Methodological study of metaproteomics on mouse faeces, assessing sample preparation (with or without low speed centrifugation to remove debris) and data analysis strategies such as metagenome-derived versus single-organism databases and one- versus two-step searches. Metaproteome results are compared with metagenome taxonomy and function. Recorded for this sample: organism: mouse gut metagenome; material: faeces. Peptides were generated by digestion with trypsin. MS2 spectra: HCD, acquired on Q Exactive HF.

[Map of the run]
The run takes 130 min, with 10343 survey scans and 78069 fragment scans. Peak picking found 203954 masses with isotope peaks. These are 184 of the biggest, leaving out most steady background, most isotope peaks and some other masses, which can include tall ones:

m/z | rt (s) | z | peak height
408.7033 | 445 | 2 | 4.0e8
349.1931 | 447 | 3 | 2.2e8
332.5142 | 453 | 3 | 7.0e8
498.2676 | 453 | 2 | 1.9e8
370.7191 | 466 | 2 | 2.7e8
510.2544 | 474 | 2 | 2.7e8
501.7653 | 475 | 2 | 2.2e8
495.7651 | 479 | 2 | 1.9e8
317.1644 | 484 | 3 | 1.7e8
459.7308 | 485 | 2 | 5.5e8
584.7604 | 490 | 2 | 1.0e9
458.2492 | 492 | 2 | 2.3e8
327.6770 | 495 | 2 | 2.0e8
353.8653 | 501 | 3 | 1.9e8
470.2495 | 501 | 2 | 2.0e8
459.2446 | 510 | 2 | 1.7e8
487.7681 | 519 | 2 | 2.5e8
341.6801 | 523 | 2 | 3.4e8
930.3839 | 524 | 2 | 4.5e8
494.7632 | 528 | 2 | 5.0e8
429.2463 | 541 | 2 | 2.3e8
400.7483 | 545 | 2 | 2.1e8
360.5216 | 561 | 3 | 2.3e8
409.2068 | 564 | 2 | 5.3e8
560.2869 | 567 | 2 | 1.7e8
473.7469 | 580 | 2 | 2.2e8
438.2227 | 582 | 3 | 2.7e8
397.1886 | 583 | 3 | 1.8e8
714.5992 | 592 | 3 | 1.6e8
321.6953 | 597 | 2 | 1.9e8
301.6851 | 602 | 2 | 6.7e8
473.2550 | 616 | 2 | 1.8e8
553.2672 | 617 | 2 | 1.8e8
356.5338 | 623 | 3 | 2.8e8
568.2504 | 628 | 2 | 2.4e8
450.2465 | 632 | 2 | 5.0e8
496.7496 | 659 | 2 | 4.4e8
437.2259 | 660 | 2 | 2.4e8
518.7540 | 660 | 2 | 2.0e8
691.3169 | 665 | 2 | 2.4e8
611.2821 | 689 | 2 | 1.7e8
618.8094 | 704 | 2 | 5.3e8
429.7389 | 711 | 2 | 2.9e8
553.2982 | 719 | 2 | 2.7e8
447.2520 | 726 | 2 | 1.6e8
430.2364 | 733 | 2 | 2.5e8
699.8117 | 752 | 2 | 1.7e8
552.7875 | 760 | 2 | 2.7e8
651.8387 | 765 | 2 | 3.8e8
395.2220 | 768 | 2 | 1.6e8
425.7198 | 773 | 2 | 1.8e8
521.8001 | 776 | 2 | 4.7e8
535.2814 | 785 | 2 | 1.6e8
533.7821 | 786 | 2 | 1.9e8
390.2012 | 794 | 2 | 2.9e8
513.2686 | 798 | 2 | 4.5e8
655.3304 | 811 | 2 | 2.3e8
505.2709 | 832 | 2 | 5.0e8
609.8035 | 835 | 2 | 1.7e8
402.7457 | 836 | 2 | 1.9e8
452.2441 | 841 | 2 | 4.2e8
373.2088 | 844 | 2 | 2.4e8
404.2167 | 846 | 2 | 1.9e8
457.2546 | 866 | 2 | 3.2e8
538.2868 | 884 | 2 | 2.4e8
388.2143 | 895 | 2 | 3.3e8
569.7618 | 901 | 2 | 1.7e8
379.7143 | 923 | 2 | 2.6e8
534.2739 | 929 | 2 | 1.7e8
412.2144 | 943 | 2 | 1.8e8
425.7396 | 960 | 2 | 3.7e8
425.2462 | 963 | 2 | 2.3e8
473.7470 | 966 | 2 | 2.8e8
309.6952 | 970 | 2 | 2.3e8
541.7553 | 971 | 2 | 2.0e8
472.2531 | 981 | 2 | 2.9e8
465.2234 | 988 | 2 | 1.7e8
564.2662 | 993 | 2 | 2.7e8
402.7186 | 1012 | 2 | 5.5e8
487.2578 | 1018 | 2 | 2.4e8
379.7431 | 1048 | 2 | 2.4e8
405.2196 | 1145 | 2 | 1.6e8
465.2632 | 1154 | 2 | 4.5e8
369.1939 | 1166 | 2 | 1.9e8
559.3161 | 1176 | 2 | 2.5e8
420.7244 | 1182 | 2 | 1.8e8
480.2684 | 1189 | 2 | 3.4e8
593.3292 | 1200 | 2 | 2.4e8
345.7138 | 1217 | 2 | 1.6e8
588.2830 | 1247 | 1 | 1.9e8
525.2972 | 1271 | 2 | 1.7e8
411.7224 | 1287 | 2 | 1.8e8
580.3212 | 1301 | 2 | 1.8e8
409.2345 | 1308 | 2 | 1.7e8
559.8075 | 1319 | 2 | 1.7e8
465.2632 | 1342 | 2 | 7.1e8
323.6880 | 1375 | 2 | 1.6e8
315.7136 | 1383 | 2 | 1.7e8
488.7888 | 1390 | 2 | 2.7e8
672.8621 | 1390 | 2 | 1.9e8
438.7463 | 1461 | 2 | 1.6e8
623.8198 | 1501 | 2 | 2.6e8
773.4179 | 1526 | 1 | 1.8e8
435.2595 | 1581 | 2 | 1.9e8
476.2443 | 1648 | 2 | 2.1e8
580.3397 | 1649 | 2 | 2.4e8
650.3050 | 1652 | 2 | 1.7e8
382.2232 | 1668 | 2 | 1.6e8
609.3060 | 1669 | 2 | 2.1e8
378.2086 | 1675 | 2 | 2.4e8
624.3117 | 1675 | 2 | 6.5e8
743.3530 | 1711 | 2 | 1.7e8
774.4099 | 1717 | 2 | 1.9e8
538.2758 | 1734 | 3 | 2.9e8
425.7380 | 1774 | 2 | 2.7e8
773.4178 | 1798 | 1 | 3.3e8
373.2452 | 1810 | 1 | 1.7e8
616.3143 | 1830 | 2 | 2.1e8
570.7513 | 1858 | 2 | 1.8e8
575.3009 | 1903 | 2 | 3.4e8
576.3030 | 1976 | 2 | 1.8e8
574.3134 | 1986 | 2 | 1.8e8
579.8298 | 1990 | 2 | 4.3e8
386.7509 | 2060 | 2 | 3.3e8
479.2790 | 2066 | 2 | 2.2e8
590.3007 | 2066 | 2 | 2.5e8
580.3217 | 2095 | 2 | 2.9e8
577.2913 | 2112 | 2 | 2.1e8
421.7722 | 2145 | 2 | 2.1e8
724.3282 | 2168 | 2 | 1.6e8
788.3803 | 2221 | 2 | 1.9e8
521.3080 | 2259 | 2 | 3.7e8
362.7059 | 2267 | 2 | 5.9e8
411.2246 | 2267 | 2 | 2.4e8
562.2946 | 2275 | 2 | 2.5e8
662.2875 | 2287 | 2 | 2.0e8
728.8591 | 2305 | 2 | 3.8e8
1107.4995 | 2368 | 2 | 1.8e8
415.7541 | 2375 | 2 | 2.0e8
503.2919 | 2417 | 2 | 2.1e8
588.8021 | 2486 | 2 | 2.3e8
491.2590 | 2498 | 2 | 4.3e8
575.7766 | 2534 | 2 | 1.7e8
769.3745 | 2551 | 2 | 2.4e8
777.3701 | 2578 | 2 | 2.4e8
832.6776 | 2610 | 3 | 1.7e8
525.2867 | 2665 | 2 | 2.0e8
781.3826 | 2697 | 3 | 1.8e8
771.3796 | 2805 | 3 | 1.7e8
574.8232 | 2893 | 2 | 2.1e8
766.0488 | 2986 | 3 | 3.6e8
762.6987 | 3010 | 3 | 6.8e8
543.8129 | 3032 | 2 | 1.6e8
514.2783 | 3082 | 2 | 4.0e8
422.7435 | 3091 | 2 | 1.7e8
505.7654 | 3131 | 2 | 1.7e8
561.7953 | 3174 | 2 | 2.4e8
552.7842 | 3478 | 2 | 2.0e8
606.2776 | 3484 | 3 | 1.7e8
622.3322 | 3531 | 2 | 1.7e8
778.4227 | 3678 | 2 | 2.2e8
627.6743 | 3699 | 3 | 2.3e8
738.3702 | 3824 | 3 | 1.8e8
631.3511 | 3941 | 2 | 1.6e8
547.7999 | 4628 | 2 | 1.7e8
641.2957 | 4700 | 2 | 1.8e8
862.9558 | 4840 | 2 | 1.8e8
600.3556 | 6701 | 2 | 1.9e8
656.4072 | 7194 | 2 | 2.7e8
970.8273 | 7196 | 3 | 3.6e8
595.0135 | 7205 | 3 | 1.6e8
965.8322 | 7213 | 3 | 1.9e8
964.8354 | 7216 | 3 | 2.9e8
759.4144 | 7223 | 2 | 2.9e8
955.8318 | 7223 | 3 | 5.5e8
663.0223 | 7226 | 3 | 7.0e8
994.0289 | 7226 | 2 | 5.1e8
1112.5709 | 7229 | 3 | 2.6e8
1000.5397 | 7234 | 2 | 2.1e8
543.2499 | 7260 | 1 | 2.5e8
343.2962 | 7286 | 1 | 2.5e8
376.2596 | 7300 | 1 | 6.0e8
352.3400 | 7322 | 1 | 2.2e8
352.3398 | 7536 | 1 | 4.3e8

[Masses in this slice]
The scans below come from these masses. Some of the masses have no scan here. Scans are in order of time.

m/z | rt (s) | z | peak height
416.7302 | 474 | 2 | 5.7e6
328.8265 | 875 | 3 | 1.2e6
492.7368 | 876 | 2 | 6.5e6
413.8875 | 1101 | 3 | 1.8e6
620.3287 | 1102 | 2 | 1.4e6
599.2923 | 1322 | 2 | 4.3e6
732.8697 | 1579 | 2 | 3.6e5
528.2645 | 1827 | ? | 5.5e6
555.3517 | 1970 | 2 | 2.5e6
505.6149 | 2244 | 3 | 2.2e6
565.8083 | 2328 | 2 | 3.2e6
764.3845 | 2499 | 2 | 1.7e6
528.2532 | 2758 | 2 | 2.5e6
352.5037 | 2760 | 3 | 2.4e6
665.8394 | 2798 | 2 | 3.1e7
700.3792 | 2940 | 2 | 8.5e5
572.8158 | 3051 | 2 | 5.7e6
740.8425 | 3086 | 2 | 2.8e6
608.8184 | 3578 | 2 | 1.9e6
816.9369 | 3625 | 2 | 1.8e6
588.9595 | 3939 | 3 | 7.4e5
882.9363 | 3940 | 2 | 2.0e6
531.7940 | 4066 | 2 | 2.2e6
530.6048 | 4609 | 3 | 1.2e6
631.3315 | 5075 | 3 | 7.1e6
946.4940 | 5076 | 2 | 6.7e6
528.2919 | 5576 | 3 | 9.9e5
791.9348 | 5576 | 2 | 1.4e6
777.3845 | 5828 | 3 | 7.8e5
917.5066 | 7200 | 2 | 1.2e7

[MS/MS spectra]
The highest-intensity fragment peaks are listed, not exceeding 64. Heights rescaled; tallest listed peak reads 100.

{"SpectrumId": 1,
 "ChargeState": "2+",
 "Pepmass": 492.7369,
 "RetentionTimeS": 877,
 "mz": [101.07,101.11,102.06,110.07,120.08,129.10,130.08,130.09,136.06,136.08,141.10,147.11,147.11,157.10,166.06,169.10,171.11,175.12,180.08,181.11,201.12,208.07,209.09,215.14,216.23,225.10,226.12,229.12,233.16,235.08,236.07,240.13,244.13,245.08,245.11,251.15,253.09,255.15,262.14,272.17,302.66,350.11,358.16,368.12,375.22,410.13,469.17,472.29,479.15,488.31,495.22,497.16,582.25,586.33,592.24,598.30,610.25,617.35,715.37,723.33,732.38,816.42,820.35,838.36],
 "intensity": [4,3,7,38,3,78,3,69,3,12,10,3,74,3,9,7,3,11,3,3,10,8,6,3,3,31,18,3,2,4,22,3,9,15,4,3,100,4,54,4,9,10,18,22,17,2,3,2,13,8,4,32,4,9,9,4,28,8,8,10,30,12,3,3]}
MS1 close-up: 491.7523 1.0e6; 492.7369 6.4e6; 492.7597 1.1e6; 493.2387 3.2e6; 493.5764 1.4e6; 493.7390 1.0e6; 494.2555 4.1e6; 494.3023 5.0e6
Labelled peaks:
y1 147.11
y2 262.14
y3 375.22
y4 488.31
y5 617.35
y6 732.38
b2 253.09
b3 368.12
b4 497.16
b5 610.25
b6 723.33
b7 838.36
y1-18 129.10
y1-17 130.09
y2-18 244.13
y2-17 245.11
b2-18 235.08
b3-18 350.11
b4-18 479.15
b5-18 592.24
b7-18 820.35
a2 225.10
a4 469.17
a5 582.25
internal LD-28 201.12
internal LD 229.12
internal DE 245.08
internal DEL 358.16
internal HDEL 495.22
immonium K 101.11
immonium E 102.06
immonium H 110.07
Sequence: DHDELLDK [confident, 99%]

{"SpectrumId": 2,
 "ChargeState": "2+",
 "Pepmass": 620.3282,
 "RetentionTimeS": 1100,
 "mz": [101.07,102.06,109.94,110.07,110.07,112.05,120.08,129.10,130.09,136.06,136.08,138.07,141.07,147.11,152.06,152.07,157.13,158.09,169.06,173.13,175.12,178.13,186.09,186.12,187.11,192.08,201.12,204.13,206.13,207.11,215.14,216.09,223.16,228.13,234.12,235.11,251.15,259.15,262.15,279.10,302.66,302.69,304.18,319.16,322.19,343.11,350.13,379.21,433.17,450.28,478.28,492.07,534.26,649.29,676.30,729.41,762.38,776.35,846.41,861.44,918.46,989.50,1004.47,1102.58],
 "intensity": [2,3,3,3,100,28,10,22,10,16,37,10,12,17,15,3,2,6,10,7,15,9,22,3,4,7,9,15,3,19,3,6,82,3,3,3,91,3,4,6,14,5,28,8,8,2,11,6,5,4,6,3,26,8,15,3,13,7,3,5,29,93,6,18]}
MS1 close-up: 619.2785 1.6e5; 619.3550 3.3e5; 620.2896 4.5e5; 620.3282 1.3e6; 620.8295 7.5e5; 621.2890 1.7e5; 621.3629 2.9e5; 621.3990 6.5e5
Labelled peaks:
y1 175.12
y2 262.15
y5 534.26
y6 649.29
y7 762.38
y8 861.44
y9 918.46
y10 989.50
y11 1102.58
b2 251.15
b3 322.19
b4 379.21
b5 478.28
y1-17 158.09
b3-18 304.18
a2 223.16
a5 450.28
internal NA 186.09
internal AGV 228.13
immonium H 110.07
Sequence: HLAGVLDSNASR [confident, 99%]

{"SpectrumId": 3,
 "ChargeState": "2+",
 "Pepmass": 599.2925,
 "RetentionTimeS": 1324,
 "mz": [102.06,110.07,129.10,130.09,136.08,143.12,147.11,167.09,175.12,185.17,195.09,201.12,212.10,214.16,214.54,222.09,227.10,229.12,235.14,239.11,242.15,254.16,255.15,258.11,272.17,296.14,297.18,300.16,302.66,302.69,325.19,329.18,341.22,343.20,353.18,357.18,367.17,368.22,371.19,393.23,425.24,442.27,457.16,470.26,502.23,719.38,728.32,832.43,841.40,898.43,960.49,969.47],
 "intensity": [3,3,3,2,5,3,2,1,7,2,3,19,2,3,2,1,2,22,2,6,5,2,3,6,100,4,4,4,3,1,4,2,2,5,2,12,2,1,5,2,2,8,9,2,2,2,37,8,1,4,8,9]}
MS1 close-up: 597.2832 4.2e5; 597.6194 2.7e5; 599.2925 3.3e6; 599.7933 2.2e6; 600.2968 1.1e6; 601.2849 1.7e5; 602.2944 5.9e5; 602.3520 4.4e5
Labelled peaks:
y1 175.12
y2 272.17
y4 502.23
y6 728.32
y7 841.40
y8 898.43
y9 969.47
b2 229.12
b3 300.16
b4 357.18
b5 470.26
y2-18 254.16
y2-17 255.15
a2 201.12
a4 329.18
a5 442.27
internal PE 227.10
internal AGI 242.15
internal EAG 258.11
internal EAGI 371.19
internal PEDD 457.16
immonium E 102.06
Sequence: VEAGIPEDDPR [confident, 99%]

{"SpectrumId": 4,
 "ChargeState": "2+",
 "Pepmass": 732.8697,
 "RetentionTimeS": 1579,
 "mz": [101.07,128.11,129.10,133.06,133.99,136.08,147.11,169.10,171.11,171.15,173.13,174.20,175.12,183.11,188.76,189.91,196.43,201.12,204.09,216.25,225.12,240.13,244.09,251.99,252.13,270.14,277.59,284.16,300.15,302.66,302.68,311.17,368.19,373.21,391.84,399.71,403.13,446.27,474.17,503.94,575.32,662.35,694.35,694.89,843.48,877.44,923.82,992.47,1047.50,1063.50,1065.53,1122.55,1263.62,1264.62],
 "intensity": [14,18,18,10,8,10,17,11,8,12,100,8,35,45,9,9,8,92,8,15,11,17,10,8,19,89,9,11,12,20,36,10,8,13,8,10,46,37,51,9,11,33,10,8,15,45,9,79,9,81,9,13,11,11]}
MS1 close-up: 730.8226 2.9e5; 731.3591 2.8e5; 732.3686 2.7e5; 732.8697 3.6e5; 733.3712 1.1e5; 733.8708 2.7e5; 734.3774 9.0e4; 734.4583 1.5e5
Labelled peaks:
y1 175.12
y4 446.27
y5 575.32
y6 662.35
y8 877.44
y9 992.47
y10 1063.50
y12 1263.62
b2 201.12
b2-18 183.11
b3-18 270.14
a2 173.13
internal LAD 300.15
internal TSLA 373.21
y12+i 1264.62
Sequence: VTSLADNTSEGTLR selected as M+1 [confident, 99%]

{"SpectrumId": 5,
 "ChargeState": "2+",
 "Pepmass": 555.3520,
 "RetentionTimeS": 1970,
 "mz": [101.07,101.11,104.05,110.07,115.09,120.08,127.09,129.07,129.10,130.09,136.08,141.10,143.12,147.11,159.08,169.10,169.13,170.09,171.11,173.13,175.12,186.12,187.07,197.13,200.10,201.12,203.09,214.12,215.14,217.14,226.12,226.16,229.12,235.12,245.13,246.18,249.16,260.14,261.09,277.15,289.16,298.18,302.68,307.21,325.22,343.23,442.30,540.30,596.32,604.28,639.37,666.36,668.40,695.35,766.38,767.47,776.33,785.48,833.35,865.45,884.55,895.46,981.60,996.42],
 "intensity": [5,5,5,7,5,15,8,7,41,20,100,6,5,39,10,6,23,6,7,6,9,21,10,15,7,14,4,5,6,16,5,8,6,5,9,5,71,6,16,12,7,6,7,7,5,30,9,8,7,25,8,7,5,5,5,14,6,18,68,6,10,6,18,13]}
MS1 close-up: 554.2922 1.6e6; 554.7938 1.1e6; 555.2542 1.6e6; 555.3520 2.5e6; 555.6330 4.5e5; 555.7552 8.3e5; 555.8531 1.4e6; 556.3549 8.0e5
Labelled peaks:
y1 147.11
y2 246.18
y3 343.23
y4 442.30
y7 785.48
y8 884.55
y9 981.60
b2 226.16
b3 325.22
b6 668.40
b7 767.47
y1-18 129.10
y1-17 130.09
b3-18 307.21
a1 101.11
internal PVT 298.18
internal PVTIE 540.30
internal PVTIEV 639.37
Sequence: KPVTIEVPVK [likely, 75%]; none of these [unlikely, 25%]

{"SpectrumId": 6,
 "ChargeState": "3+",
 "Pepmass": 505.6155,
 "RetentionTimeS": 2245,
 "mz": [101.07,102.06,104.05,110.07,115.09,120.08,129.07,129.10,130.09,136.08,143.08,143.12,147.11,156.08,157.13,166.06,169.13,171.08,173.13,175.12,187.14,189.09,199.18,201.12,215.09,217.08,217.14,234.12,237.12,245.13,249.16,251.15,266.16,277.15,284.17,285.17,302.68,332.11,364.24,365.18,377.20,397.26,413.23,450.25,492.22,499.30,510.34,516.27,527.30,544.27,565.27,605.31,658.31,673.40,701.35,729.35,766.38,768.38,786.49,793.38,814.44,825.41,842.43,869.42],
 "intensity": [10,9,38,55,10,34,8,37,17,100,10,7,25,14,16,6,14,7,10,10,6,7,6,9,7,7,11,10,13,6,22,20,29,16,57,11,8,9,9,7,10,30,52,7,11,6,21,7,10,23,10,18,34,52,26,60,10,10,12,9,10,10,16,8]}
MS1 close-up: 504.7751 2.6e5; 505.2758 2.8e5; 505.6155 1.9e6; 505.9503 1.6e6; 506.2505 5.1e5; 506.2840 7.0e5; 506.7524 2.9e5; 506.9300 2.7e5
Labelled peaks:
y1 147.11
y2 284.17
y3 397.26
y4 510.34
y5 673.40
y6 786.49
b2 285.17
b3 413.23
b4 544.27
b5 658.31
b6 729.35
b6(2+) 365.18
b7 842.43
y1-18 129.10
y1-17 130.09
y2-18 266.16
b7-17 825.41
a4 516.27
a6 701.35
a7 814.44
internal LY-28 249.16
internal IH 251.15
internal LY 277.15
internal IIH 364.24
internal YIIH 527.30
immonium Q 101.07
immonium M 104.05
immonium H 110.07
immonium Y 136.08
Sequence: RQQMNALYIIHK [confident, 99%]

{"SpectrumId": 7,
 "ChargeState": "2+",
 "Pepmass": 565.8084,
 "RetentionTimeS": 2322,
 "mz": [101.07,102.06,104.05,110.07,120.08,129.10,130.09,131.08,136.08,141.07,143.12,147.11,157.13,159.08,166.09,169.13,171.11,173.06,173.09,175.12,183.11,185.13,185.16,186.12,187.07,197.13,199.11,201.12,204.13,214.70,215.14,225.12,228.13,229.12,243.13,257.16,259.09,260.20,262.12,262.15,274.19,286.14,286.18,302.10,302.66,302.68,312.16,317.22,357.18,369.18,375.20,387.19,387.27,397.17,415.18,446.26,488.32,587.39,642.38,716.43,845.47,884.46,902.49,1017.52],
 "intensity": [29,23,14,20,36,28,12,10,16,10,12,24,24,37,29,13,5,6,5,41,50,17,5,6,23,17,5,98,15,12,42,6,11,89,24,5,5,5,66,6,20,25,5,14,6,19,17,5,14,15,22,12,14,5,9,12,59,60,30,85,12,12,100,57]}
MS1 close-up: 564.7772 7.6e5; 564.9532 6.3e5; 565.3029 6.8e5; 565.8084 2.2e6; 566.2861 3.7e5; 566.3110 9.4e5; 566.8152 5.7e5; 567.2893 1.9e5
Labelled peaks:
y1 175.12
y2 274.19
y3 387.27
y4 488.32
y5 587.39
y6 716.43
y7 845.47
y8 902.49
y9 1017.52
b2 229.12
b3 286.14
b4 415.18
y2-17 257.16
b4-18 397.17
a2 201.12
a4 387.19
internal GE-28 159.08
internal DG 173.06
internal GE 187.07
internal TI-18 197.13
internal TI 215.14
internal EE 259.09
internal DGE 302.10
immonium E 102.06
Sequence: LDGEEVTIVR [confident, 99%]

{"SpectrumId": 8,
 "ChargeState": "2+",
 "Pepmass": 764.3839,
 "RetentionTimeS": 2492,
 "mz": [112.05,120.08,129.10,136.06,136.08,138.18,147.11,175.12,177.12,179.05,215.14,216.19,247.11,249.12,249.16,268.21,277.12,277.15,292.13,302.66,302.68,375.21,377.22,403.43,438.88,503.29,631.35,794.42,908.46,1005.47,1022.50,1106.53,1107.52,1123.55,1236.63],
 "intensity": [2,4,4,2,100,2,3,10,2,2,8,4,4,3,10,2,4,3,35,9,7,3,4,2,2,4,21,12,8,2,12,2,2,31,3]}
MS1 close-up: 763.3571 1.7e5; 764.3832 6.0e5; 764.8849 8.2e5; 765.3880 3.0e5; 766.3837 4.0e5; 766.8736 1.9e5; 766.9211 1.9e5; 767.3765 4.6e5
Labelled peaks:
y1 175.12
y4 503.29
y6 631.35
y7 794.42
y8 908.46
y9 1022.50
y10 1123.55
y11 1236.63
b3 292.13
y9-17 1005.47
y10-17 1106.53
internal IT 215.14
internal YI-28 249.16
internal YI 277.15
immonium Y 136.08
Sequence: GAYITNNYGANTLR [confident, 99%]

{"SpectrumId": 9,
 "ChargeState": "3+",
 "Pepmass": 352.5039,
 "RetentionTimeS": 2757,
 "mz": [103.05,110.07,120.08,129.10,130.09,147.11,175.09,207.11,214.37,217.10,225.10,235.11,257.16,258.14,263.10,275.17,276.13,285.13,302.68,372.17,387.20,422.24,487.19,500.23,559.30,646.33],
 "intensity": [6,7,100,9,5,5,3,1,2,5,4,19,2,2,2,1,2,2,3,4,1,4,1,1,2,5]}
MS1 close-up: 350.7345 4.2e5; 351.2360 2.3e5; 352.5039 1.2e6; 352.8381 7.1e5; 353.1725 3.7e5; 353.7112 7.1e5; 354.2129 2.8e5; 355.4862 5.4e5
Labelled peaks:
y1 147.11
y2 275.17
y3 422.24
y4 559.30
y5 646.33
b2 263.10
y1-18 129.10
y1-17 130.09
y2-18 257.16
y2-17 258.14
a2 235.11
internal SH 225.10
internal FQ 276.13
internal HF 285.13
internal FSH 372.17
internal DFSH 487.19
internal SHFQ 500.23
immonium H 110.07
immonium F 120.08
Sequence: FDFSHFQK [confident, 99%]

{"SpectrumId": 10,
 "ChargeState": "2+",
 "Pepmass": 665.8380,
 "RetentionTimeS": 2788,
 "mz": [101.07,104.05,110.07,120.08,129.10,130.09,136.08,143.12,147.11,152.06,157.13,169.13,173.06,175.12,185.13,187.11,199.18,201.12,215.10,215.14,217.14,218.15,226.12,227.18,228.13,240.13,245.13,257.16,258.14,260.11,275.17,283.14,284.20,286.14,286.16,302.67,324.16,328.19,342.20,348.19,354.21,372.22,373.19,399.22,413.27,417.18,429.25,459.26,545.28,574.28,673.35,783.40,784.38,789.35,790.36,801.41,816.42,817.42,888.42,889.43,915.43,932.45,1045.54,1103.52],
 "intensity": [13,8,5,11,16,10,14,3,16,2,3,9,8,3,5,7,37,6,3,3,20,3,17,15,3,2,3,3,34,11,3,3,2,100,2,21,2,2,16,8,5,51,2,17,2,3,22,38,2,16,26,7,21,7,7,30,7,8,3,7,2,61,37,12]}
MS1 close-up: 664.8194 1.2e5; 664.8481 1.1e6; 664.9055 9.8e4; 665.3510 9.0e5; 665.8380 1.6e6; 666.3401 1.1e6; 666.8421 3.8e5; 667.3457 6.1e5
Labelled peaks: nothing assigned
Sequence: unknown

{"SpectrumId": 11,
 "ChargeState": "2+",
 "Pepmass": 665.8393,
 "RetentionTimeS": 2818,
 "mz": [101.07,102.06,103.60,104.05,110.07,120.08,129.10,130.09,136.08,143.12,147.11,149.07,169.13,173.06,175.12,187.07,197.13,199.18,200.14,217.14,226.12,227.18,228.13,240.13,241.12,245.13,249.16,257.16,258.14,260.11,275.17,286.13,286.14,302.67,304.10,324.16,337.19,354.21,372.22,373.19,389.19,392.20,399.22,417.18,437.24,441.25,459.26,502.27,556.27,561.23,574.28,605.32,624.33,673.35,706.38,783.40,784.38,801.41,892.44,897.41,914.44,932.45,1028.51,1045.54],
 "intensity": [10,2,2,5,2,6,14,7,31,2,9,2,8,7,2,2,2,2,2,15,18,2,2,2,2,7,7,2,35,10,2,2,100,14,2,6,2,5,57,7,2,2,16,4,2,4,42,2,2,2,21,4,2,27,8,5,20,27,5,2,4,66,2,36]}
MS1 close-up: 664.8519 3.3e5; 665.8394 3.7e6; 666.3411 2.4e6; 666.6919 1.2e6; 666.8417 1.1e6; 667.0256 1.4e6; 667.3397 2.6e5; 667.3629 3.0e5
Labelled peaks: nothing assigned
Sequence: no peptide assigned

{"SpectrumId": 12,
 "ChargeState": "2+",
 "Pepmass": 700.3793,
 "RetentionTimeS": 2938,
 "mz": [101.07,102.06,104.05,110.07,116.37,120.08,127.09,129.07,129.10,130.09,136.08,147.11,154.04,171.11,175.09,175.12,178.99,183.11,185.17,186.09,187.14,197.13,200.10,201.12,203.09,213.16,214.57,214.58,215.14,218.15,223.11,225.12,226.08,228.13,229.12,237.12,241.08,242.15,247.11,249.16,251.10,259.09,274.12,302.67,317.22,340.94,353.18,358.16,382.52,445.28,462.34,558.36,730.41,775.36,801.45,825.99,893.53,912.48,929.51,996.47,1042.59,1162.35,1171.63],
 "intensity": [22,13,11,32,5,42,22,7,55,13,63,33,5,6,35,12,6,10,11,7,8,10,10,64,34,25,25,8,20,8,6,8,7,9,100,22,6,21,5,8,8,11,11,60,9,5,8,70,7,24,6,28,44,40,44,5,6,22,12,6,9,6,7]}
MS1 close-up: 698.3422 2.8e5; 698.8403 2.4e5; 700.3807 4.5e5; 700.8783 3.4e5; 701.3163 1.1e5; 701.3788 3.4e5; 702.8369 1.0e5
Labelled peaks:
y1 147.11
y3 317.22
y5 445.28
y6 558.36
y8 730.41
y9 801.45
y10 929.51
y11 1042.59
y12 1171.63
b2 229.12
b3 358.16
y1-18 129.10
y1-17 130.09
y10-17 912.48
a2 201.12
internal GAA 200.10
internal IGA 242.15
immonium Q 101.07
immonium E 102.06
Sequence: VEELQAGDIGAAVK [confident, 99%]

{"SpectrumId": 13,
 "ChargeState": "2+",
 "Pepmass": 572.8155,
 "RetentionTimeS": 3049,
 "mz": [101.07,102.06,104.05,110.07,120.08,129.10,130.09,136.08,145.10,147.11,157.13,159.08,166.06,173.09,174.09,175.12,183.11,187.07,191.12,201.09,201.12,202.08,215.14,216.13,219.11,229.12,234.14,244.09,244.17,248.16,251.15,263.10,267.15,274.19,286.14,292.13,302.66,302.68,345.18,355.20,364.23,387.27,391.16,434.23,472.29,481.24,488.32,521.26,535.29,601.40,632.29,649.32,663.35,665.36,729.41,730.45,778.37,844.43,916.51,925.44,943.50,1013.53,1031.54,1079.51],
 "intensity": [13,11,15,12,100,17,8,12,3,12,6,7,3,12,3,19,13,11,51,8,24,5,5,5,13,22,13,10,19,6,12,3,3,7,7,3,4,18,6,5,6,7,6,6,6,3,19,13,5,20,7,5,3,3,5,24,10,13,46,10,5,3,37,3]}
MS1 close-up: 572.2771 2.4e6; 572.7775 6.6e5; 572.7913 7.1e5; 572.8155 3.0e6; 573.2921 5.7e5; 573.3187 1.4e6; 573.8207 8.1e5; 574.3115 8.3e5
Labelled peaks:
y1 175.12
y2 274.19
y3 387.27
y4 488.32
y6 730.45
y8 916.51
y9 1031.54
b2 229.12
b3 286.14
y9-18 1013.53
a2 201.12
immonium E 102.06
Sequence: LDGEE(+14.02)VTIVR [unlikely, 25%]; none of these [likely, 75%]

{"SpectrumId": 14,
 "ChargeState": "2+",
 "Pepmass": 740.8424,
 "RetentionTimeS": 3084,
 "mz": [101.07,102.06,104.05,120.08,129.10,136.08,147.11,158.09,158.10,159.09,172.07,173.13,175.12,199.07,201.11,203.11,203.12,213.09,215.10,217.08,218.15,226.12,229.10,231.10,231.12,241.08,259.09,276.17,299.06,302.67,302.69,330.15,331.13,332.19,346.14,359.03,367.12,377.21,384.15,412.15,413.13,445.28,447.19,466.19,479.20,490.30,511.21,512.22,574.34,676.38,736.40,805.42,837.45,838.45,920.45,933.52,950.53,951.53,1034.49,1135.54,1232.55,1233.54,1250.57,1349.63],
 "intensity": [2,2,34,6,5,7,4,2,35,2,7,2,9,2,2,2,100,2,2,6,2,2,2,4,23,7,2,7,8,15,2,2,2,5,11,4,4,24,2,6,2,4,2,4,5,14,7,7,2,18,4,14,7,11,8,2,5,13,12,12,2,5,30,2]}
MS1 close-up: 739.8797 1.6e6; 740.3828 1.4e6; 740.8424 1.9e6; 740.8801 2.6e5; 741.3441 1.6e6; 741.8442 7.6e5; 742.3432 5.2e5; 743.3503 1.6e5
Labelled peaks:
y1 175.12
y2 276.17
y3 377.21
y4 490.30
y5 676.38
y6 805.42
y7 920.45
y8 1034.49
y9 1135.54
y10 1250.57
y11 1349.63
b2 231.12
b3 346.14
b4 447.19
y1-17 158.09
y10-18 1232.55
y10-17 1233.54
a2 203.12
internal DT-18 199.07
internal VD 215.10
internal DT 217.08
internal DTN 331.13
immonium E 102.06
immonium M 104.05
immonium W 159.09
Sequence: MVDTNDEWITTR [confident, 99%]

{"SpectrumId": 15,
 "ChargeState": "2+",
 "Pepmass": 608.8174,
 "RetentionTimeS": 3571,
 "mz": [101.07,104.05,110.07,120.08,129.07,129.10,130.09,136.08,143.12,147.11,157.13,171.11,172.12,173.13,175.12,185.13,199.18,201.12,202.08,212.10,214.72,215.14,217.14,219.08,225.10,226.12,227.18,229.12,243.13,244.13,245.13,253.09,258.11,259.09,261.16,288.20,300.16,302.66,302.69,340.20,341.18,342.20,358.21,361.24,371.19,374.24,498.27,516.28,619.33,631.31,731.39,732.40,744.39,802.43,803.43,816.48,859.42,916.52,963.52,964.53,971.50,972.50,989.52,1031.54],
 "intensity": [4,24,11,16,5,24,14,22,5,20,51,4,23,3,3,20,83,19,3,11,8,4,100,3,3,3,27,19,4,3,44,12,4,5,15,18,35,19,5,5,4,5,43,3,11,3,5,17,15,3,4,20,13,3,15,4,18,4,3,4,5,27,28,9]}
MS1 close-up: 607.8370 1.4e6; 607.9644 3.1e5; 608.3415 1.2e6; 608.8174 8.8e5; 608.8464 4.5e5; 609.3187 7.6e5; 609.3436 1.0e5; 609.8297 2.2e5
Labelled peaks:
y1 147.11
y2 261.16
y3 358.21
y5 516.28
y6 631.31
y7 744.39
y9 972.50
b2 245.13
b8 859.42
y1-18 129.10
y1-17 130.09
y2-17 244.13
y3-18 340.20
y3-17 341.18
y5-18 498.27
a2 217.14
internal LID 342.20
immonium M 104.05
Sequence: MLIDLDGTPNK [confident, 99%]

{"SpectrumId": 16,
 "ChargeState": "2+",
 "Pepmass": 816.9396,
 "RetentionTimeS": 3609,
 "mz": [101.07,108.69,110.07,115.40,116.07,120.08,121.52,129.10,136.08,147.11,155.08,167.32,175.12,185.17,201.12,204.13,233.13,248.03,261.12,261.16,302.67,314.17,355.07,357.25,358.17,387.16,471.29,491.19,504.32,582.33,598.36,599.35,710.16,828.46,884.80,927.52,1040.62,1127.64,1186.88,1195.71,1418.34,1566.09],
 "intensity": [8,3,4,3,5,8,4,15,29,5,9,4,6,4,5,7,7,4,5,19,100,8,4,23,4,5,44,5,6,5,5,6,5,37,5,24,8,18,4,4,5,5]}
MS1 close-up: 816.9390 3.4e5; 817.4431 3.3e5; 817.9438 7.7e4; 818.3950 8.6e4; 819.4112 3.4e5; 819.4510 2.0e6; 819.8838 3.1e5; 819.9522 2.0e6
Labelled peaks:
y1 147.11
y2 204.13
y3 261.16
y5 471.29
y6 599.35
y8 828.46
y9 927.52
y10 1040.62
y11 1127.64
y1-18 129.10
y6-17 582.33
internal GP 155.08
internal SL 201.12
internal PY-28 233.13
internal PY 261.12
internal TQQ 358.17
immonium Q 101.07
immonium Y 136.08
Sequence: STGPYSLVTQQPLGGK [confident, 99%]

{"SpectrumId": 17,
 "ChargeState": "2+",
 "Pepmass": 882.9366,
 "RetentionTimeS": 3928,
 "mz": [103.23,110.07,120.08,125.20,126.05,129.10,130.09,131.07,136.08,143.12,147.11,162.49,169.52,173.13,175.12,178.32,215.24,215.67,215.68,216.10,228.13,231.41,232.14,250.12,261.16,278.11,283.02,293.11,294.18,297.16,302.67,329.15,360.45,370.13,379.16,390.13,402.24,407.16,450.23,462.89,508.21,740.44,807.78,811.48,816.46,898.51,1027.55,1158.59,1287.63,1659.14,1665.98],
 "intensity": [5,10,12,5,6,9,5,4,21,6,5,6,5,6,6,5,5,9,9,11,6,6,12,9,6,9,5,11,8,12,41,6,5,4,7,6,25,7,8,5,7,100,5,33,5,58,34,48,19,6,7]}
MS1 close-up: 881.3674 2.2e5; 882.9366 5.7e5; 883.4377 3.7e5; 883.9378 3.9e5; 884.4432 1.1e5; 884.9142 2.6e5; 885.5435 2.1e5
Labelled peaks:
y1 175.12
y2 232.14
y4 402.24
y7 740.44
y8 811.48
y9 898.51
y10 1027.55
y11 1158.59
y12 1287.63
b3-18 297.16
a2 173.13
internal TN 216.10
internal GLG 228.13
internal NY-28 250.12
internal NY 278.11
internal YE 293.11
internal TNY 379.16
internal NYE 407.16
internal TNYE 508.21
immonium Y 136.08
Sequence: VTNYEMESAPLQGLGR [confident, 99%]

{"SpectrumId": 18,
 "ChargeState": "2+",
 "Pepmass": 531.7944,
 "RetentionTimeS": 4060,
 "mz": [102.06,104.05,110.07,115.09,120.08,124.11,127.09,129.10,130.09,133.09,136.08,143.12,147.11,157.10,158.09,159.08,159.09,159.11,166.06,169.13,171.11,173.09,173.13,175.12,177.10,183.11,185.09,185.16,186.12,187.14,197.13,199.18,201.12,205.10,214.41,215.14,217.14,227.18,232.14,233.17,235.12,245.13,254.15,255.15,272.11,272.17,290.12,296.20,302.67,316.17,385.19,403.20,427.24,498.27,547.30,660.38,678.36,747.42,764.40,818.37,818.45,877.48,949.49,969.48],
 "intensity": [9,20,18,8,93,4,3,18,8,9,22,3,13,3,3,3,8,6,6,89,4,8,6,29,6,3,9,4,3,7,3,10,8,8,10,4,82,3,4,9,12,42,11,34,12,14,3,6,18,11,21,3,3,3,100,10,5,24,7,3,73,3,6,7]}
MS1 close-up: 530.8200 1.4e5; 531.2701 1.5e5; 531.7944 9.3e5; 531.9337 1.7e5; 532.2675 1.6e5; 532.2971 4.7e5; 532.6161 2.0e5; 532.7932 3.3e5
Labelled peaks:
y1 175.12
y2 232.14
y5 547.30
y6 660.38
y7 747.42
y8 818.45
y9 949.49
b2 245.13
b3 316.17
b4 403.20
y1-17 158.09
b4-18 385.19
b5-18 498.27
a2 217.14
internal AS 159.08
internal SI-28 173.13
internal SI-18 183.11
internal SI 201.12
internal MAS-18 272.11
internal MAS 290.12
immonium M 104.05
immonium F 120.08
Sequence: LMASIPFAGR [confident, 99%]

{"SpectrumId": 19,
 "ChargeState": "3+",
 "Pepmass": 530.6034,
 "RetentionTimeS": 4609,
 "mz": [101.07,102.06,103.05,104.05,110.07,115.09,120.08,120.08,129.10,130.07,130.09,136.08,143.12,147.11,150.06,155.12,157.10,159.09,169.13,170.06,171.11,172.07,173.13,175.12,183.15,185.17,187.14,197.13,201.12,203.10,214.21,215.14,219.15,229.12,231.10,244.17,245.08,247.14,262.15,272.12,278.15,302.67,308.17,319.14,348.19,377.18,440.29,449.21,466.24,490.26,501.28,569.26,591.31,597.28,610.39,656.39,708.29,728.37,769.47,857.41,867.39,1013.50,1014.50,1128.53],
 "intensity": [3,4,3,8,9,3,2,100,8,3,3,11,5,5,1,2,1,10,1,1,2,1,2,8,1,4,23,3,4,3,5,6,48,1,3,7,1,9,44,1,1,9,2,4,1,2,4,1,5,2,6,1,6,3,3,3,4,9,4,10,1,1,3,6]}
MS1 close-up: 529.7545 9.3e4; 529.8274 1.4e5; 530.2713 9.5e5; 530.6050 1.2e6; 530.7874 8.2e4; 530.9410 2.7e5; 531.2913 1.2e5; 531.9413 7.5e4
Labelled peaks:
y1 175.12
y2 262.15
y3 377.18
y4 490.26
y5 591.31
y6 728.37
y7 857.41
y9 1013.50
y10 1128.53
b2 247.14
b3 348.19
a2 219.15
internal GV-28 129.10
internal GV 157.10
internal VT-28 173.13
internal TL-28 187.14
internal TL-18 197.13
internal VT 201.12
internal TL 215.14
internal LD 229.12
internal DGV 272.12
immonium E 102.06
immonium H 110.07
immonium F 120.08
y9+i 1014.50
Sequence: FVTLDGVEHTLDSR selected as M+1 [confident, 99%]

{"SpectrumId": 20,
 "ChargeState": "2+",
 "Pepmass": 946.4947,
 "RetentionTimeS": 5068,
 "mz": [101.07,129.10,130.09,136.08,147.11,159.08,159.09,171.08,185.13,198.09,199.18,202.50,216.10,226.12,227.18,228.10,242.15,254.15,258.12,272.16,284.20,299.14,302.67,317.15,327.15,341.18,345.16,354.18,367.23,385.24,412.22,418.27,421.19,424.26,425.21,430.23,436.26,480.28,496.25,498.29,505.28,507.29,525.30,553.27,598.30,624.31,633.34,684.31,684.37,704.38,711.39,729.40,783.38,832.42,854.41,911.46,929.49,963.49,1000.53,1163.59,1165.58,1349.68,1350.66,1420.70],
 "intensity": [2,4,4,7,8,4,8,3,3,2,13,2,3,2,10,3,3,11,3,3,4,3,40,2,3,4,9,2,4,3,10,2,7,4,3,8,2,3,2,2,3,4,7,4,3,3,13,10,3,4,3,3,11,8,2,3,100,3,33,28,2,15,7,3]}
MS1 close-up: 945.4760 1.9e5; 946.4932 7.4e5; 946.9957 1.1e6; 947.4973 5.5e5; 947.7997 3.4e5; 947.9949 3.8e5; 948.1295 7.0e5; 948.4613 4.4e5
Labelled peaks:
y1 147.11
y4 505.28
y6 633.34
y7 704.38
y10 929.49
y11 1000.53
y12 1163.59
y13 1349.68
y14 1420.70
b2 227.18
b3 284.20
b4 385.24
b7 729.40
b9 963.49
y1-18 129.10
y1-17 130.09
b4-18 367.23
b6-18 525.30
b7-18 711.39
a2 199.18
internal GT 159.08
internal APG 226.12
internal LGT-18 254.15
internal AW 258.12
internal LGT 272.16
internal GTSA 317.15
internal SAW-18 327.15
internal SAW 345.16
internal PGAAG 354.18
internal AWY 421.19
internal PGAAGA 425.21
immonium Q 101.07
immonium Y 136.08
immonium W 159.09
Sequence: LLGTSAWYAPGAAGAQMVK [confident, 99%]

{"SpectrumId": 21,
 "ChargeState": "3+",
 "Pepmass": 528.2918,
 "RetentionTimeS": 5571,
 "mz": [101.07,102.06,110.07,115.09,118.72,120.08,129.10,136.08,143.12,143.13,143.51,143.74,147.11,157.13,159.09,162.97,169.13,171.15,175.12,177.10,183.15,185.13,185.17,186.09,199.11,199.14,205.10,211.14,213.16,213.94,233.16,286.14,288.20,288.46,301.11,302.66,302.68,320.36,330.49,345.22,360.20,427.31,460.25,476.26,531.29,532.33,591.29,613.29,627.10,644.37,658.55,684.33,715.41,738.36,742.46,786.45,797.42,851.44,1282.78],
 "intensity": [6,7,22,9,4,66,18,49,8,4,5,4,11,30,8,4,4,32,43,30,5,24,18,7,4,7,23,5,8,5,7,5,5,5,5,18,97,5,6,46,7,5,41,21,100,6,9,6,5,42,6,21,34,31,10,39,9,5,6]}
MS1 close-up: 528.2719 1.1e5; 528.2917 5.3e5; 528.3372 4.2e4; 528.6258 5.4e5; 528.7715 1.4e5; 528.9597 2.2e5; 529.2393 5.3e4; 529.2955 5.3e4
Labelled peaks:
y1 175.12
y3 345.22
y4 460.25
y5 531.29
y6 644.37
y7 715.41
y8 786.45
b2 199.14
b6 613.29
b7 684.33
b8 797.42
a2 171.15
internal DAV 286.14
internal NDA 301.11
immonium Q 101.07
Sequence: VVGQNDAIAAIADAVR [confident, 99%]

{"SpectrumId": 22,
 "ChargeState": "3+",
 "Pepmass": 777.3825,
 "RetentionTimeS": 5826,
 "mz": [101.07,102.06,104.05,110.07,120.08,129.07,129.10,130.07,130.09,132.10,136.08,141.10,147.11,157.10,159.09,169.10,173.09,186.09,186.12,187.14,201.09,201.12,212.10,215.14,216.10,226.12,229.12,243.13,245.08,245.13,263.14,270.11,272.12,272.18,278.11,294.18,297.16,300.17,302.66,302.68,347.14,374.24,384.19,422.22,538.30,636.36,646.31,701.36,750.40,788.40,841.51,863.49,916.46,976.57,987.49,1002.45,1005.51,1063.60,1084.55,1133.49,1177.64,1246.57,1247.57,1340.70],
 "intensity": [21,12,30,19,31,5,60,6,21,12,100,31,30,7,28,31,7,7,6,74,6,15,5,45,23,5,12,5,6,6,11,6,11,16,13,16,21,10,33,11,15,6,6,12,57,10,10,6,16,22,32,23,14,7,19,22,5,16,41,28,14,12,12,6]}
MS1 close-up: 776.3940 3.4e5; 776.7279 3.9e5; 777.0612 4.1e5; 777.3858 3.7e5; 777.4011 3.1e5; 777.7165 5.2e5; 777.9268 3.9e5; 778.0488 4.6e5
Labelled peaks:
y1 147.11
y2 294.18
y4 538.30
y5 701.36
y6 788.40
y7 916.46
y8 987.49
y9 1084.55
b2 157.10
b3 272.12
b9 1002.45
b10 1133.49
b11 1246.57
y1-17 130.09
a2 129.10
internal PA-28 141.10
internal PA 169.10
internal DI-28 201.12
internal QS 216.10
internal DI 229.12
internal PF 245.13
internal PAQ 297.16
internal PAQS 384.19
immonium Q 101.07
immonium E 102.06
immonium M 104.05
immonium H 110.07
immonium F 120.08
immonium Y 136.08
b11+i 1247.57
Sequence: GVDIYTHSEMLPAQSYPFFK [confident, 99%]

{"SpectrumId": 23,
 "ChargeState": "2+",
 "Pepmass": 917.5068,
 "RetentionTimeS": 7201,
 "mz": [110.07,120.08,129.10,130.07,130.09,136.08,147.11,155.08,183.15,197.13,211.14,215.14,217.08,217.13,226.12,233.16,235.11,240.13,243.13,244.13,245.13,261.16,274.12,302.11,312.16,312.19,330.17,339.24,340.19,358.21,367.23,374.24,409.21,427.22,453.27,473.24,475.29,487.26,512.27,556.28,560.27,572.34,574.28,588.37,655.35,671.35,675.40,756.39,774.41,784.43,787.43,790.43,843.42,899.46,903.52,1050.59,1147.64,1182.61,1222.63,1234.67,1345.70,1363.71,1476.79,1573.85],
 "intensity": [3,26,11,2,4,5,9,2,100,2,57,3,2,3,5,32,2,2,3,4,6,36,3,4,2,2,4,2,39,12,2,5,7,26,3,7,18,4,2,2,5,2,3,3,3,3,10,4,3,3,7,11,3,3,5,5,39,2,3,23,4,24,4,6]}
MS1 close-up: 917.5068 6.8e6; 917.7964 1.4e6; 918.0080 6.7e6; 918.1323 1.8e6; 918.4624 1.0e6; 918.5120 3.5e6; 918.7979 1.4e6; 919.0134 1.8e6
Labelled peaks:
y1 147.11
y3 374.24
y4 475.29
y5 588.37
y6 675.40
y7 790.43
y8 903.52
y9 1050.59
y10 1147.64
y11 1234.67
y12 1363.71
y13 1476.79
y14(2+) 787.43
b2 261.16
b3 358.21
b7 784.43
b14 1573.85
y1-18 129.10
y1-17 130.09
y2-17 244.13
y12-18 1345.70
a2 233.16
internal PI-28 183.15
internal IT-18 197.13
internal PI 211.14
internal IT 215.14
internal ES 217.08
internal FP-28 217.13
internal IE 243.13
internal FP 245.13
internal IES-18 312.16
internal IES 330.17
internal PIE 340.19
internal PIES 427.22
internal PFID 473.24
internal FPIE 487.26
internal PFIDS 560.27
immonium F 120.08
Sequence: IFPIESPFIDSITINK [confident, 99%]

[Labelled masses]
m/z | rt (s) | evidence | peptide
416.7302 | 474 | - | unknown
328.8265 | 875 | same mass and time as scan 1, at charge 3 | DHDELLDK
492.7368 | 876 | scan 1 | DHDELLDK
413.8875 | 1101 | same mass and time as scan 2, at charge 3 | HLAGVLDSNASR
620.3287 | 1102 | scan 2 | HLAGVLDSNASR
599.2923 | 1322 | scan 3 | VEAGIPEDDPR
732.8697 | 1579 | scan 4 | VTSLADNTSEGTLR selected as M+1
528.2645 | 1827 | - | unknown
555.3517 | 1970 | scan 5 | KPVTIEVPVK (uncertain)
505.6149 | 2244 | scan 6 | RQQMNALYIIHK
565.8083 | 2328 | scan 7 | LDGEEVTIVR
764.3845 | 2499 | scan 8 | GAYITNNYGANTLR
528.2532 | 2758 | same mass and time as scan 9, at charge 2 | FDFSHFQK
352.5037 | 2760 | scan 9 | FDFSHFQK
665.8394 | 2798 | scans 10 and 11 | unknown
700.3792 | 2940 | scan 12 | VEELQAGDIGAAVK
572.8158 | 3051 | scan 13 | LDGEE(+14.02)VTIVR (only a guess)
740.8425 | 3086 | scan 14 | MVDTNDEWITTR
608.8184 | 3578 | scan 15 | MLIDLDGTPNK
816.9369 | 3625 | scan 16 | STGPYSLVTQQPLGGK
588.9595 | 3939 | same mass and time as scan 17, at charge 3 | VTNYEMESAPLQGLGR
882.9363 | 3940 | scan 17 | VTNYEMESAPLQGLGR
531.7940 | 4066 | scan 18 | LMASIPFAGR
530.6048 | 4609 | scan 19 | FVTLDGVEHTLDSR selected as M+1
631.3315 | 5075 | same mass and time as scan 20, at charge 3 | LLGTSAWYAPGAAGAQMVK
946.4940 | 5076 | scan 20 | LLGTSAWYAPGAAGAQMVK
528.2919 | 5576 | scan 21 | VVGQNDAIAAIADAVR
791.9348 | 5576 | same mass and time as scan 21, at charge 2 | VVGQNDAIAAIADAVR
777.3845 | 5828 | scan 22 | GVDIYTHSEMLPAQSYPFFK
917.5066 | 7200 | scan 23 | IFPIESPFIDSITINK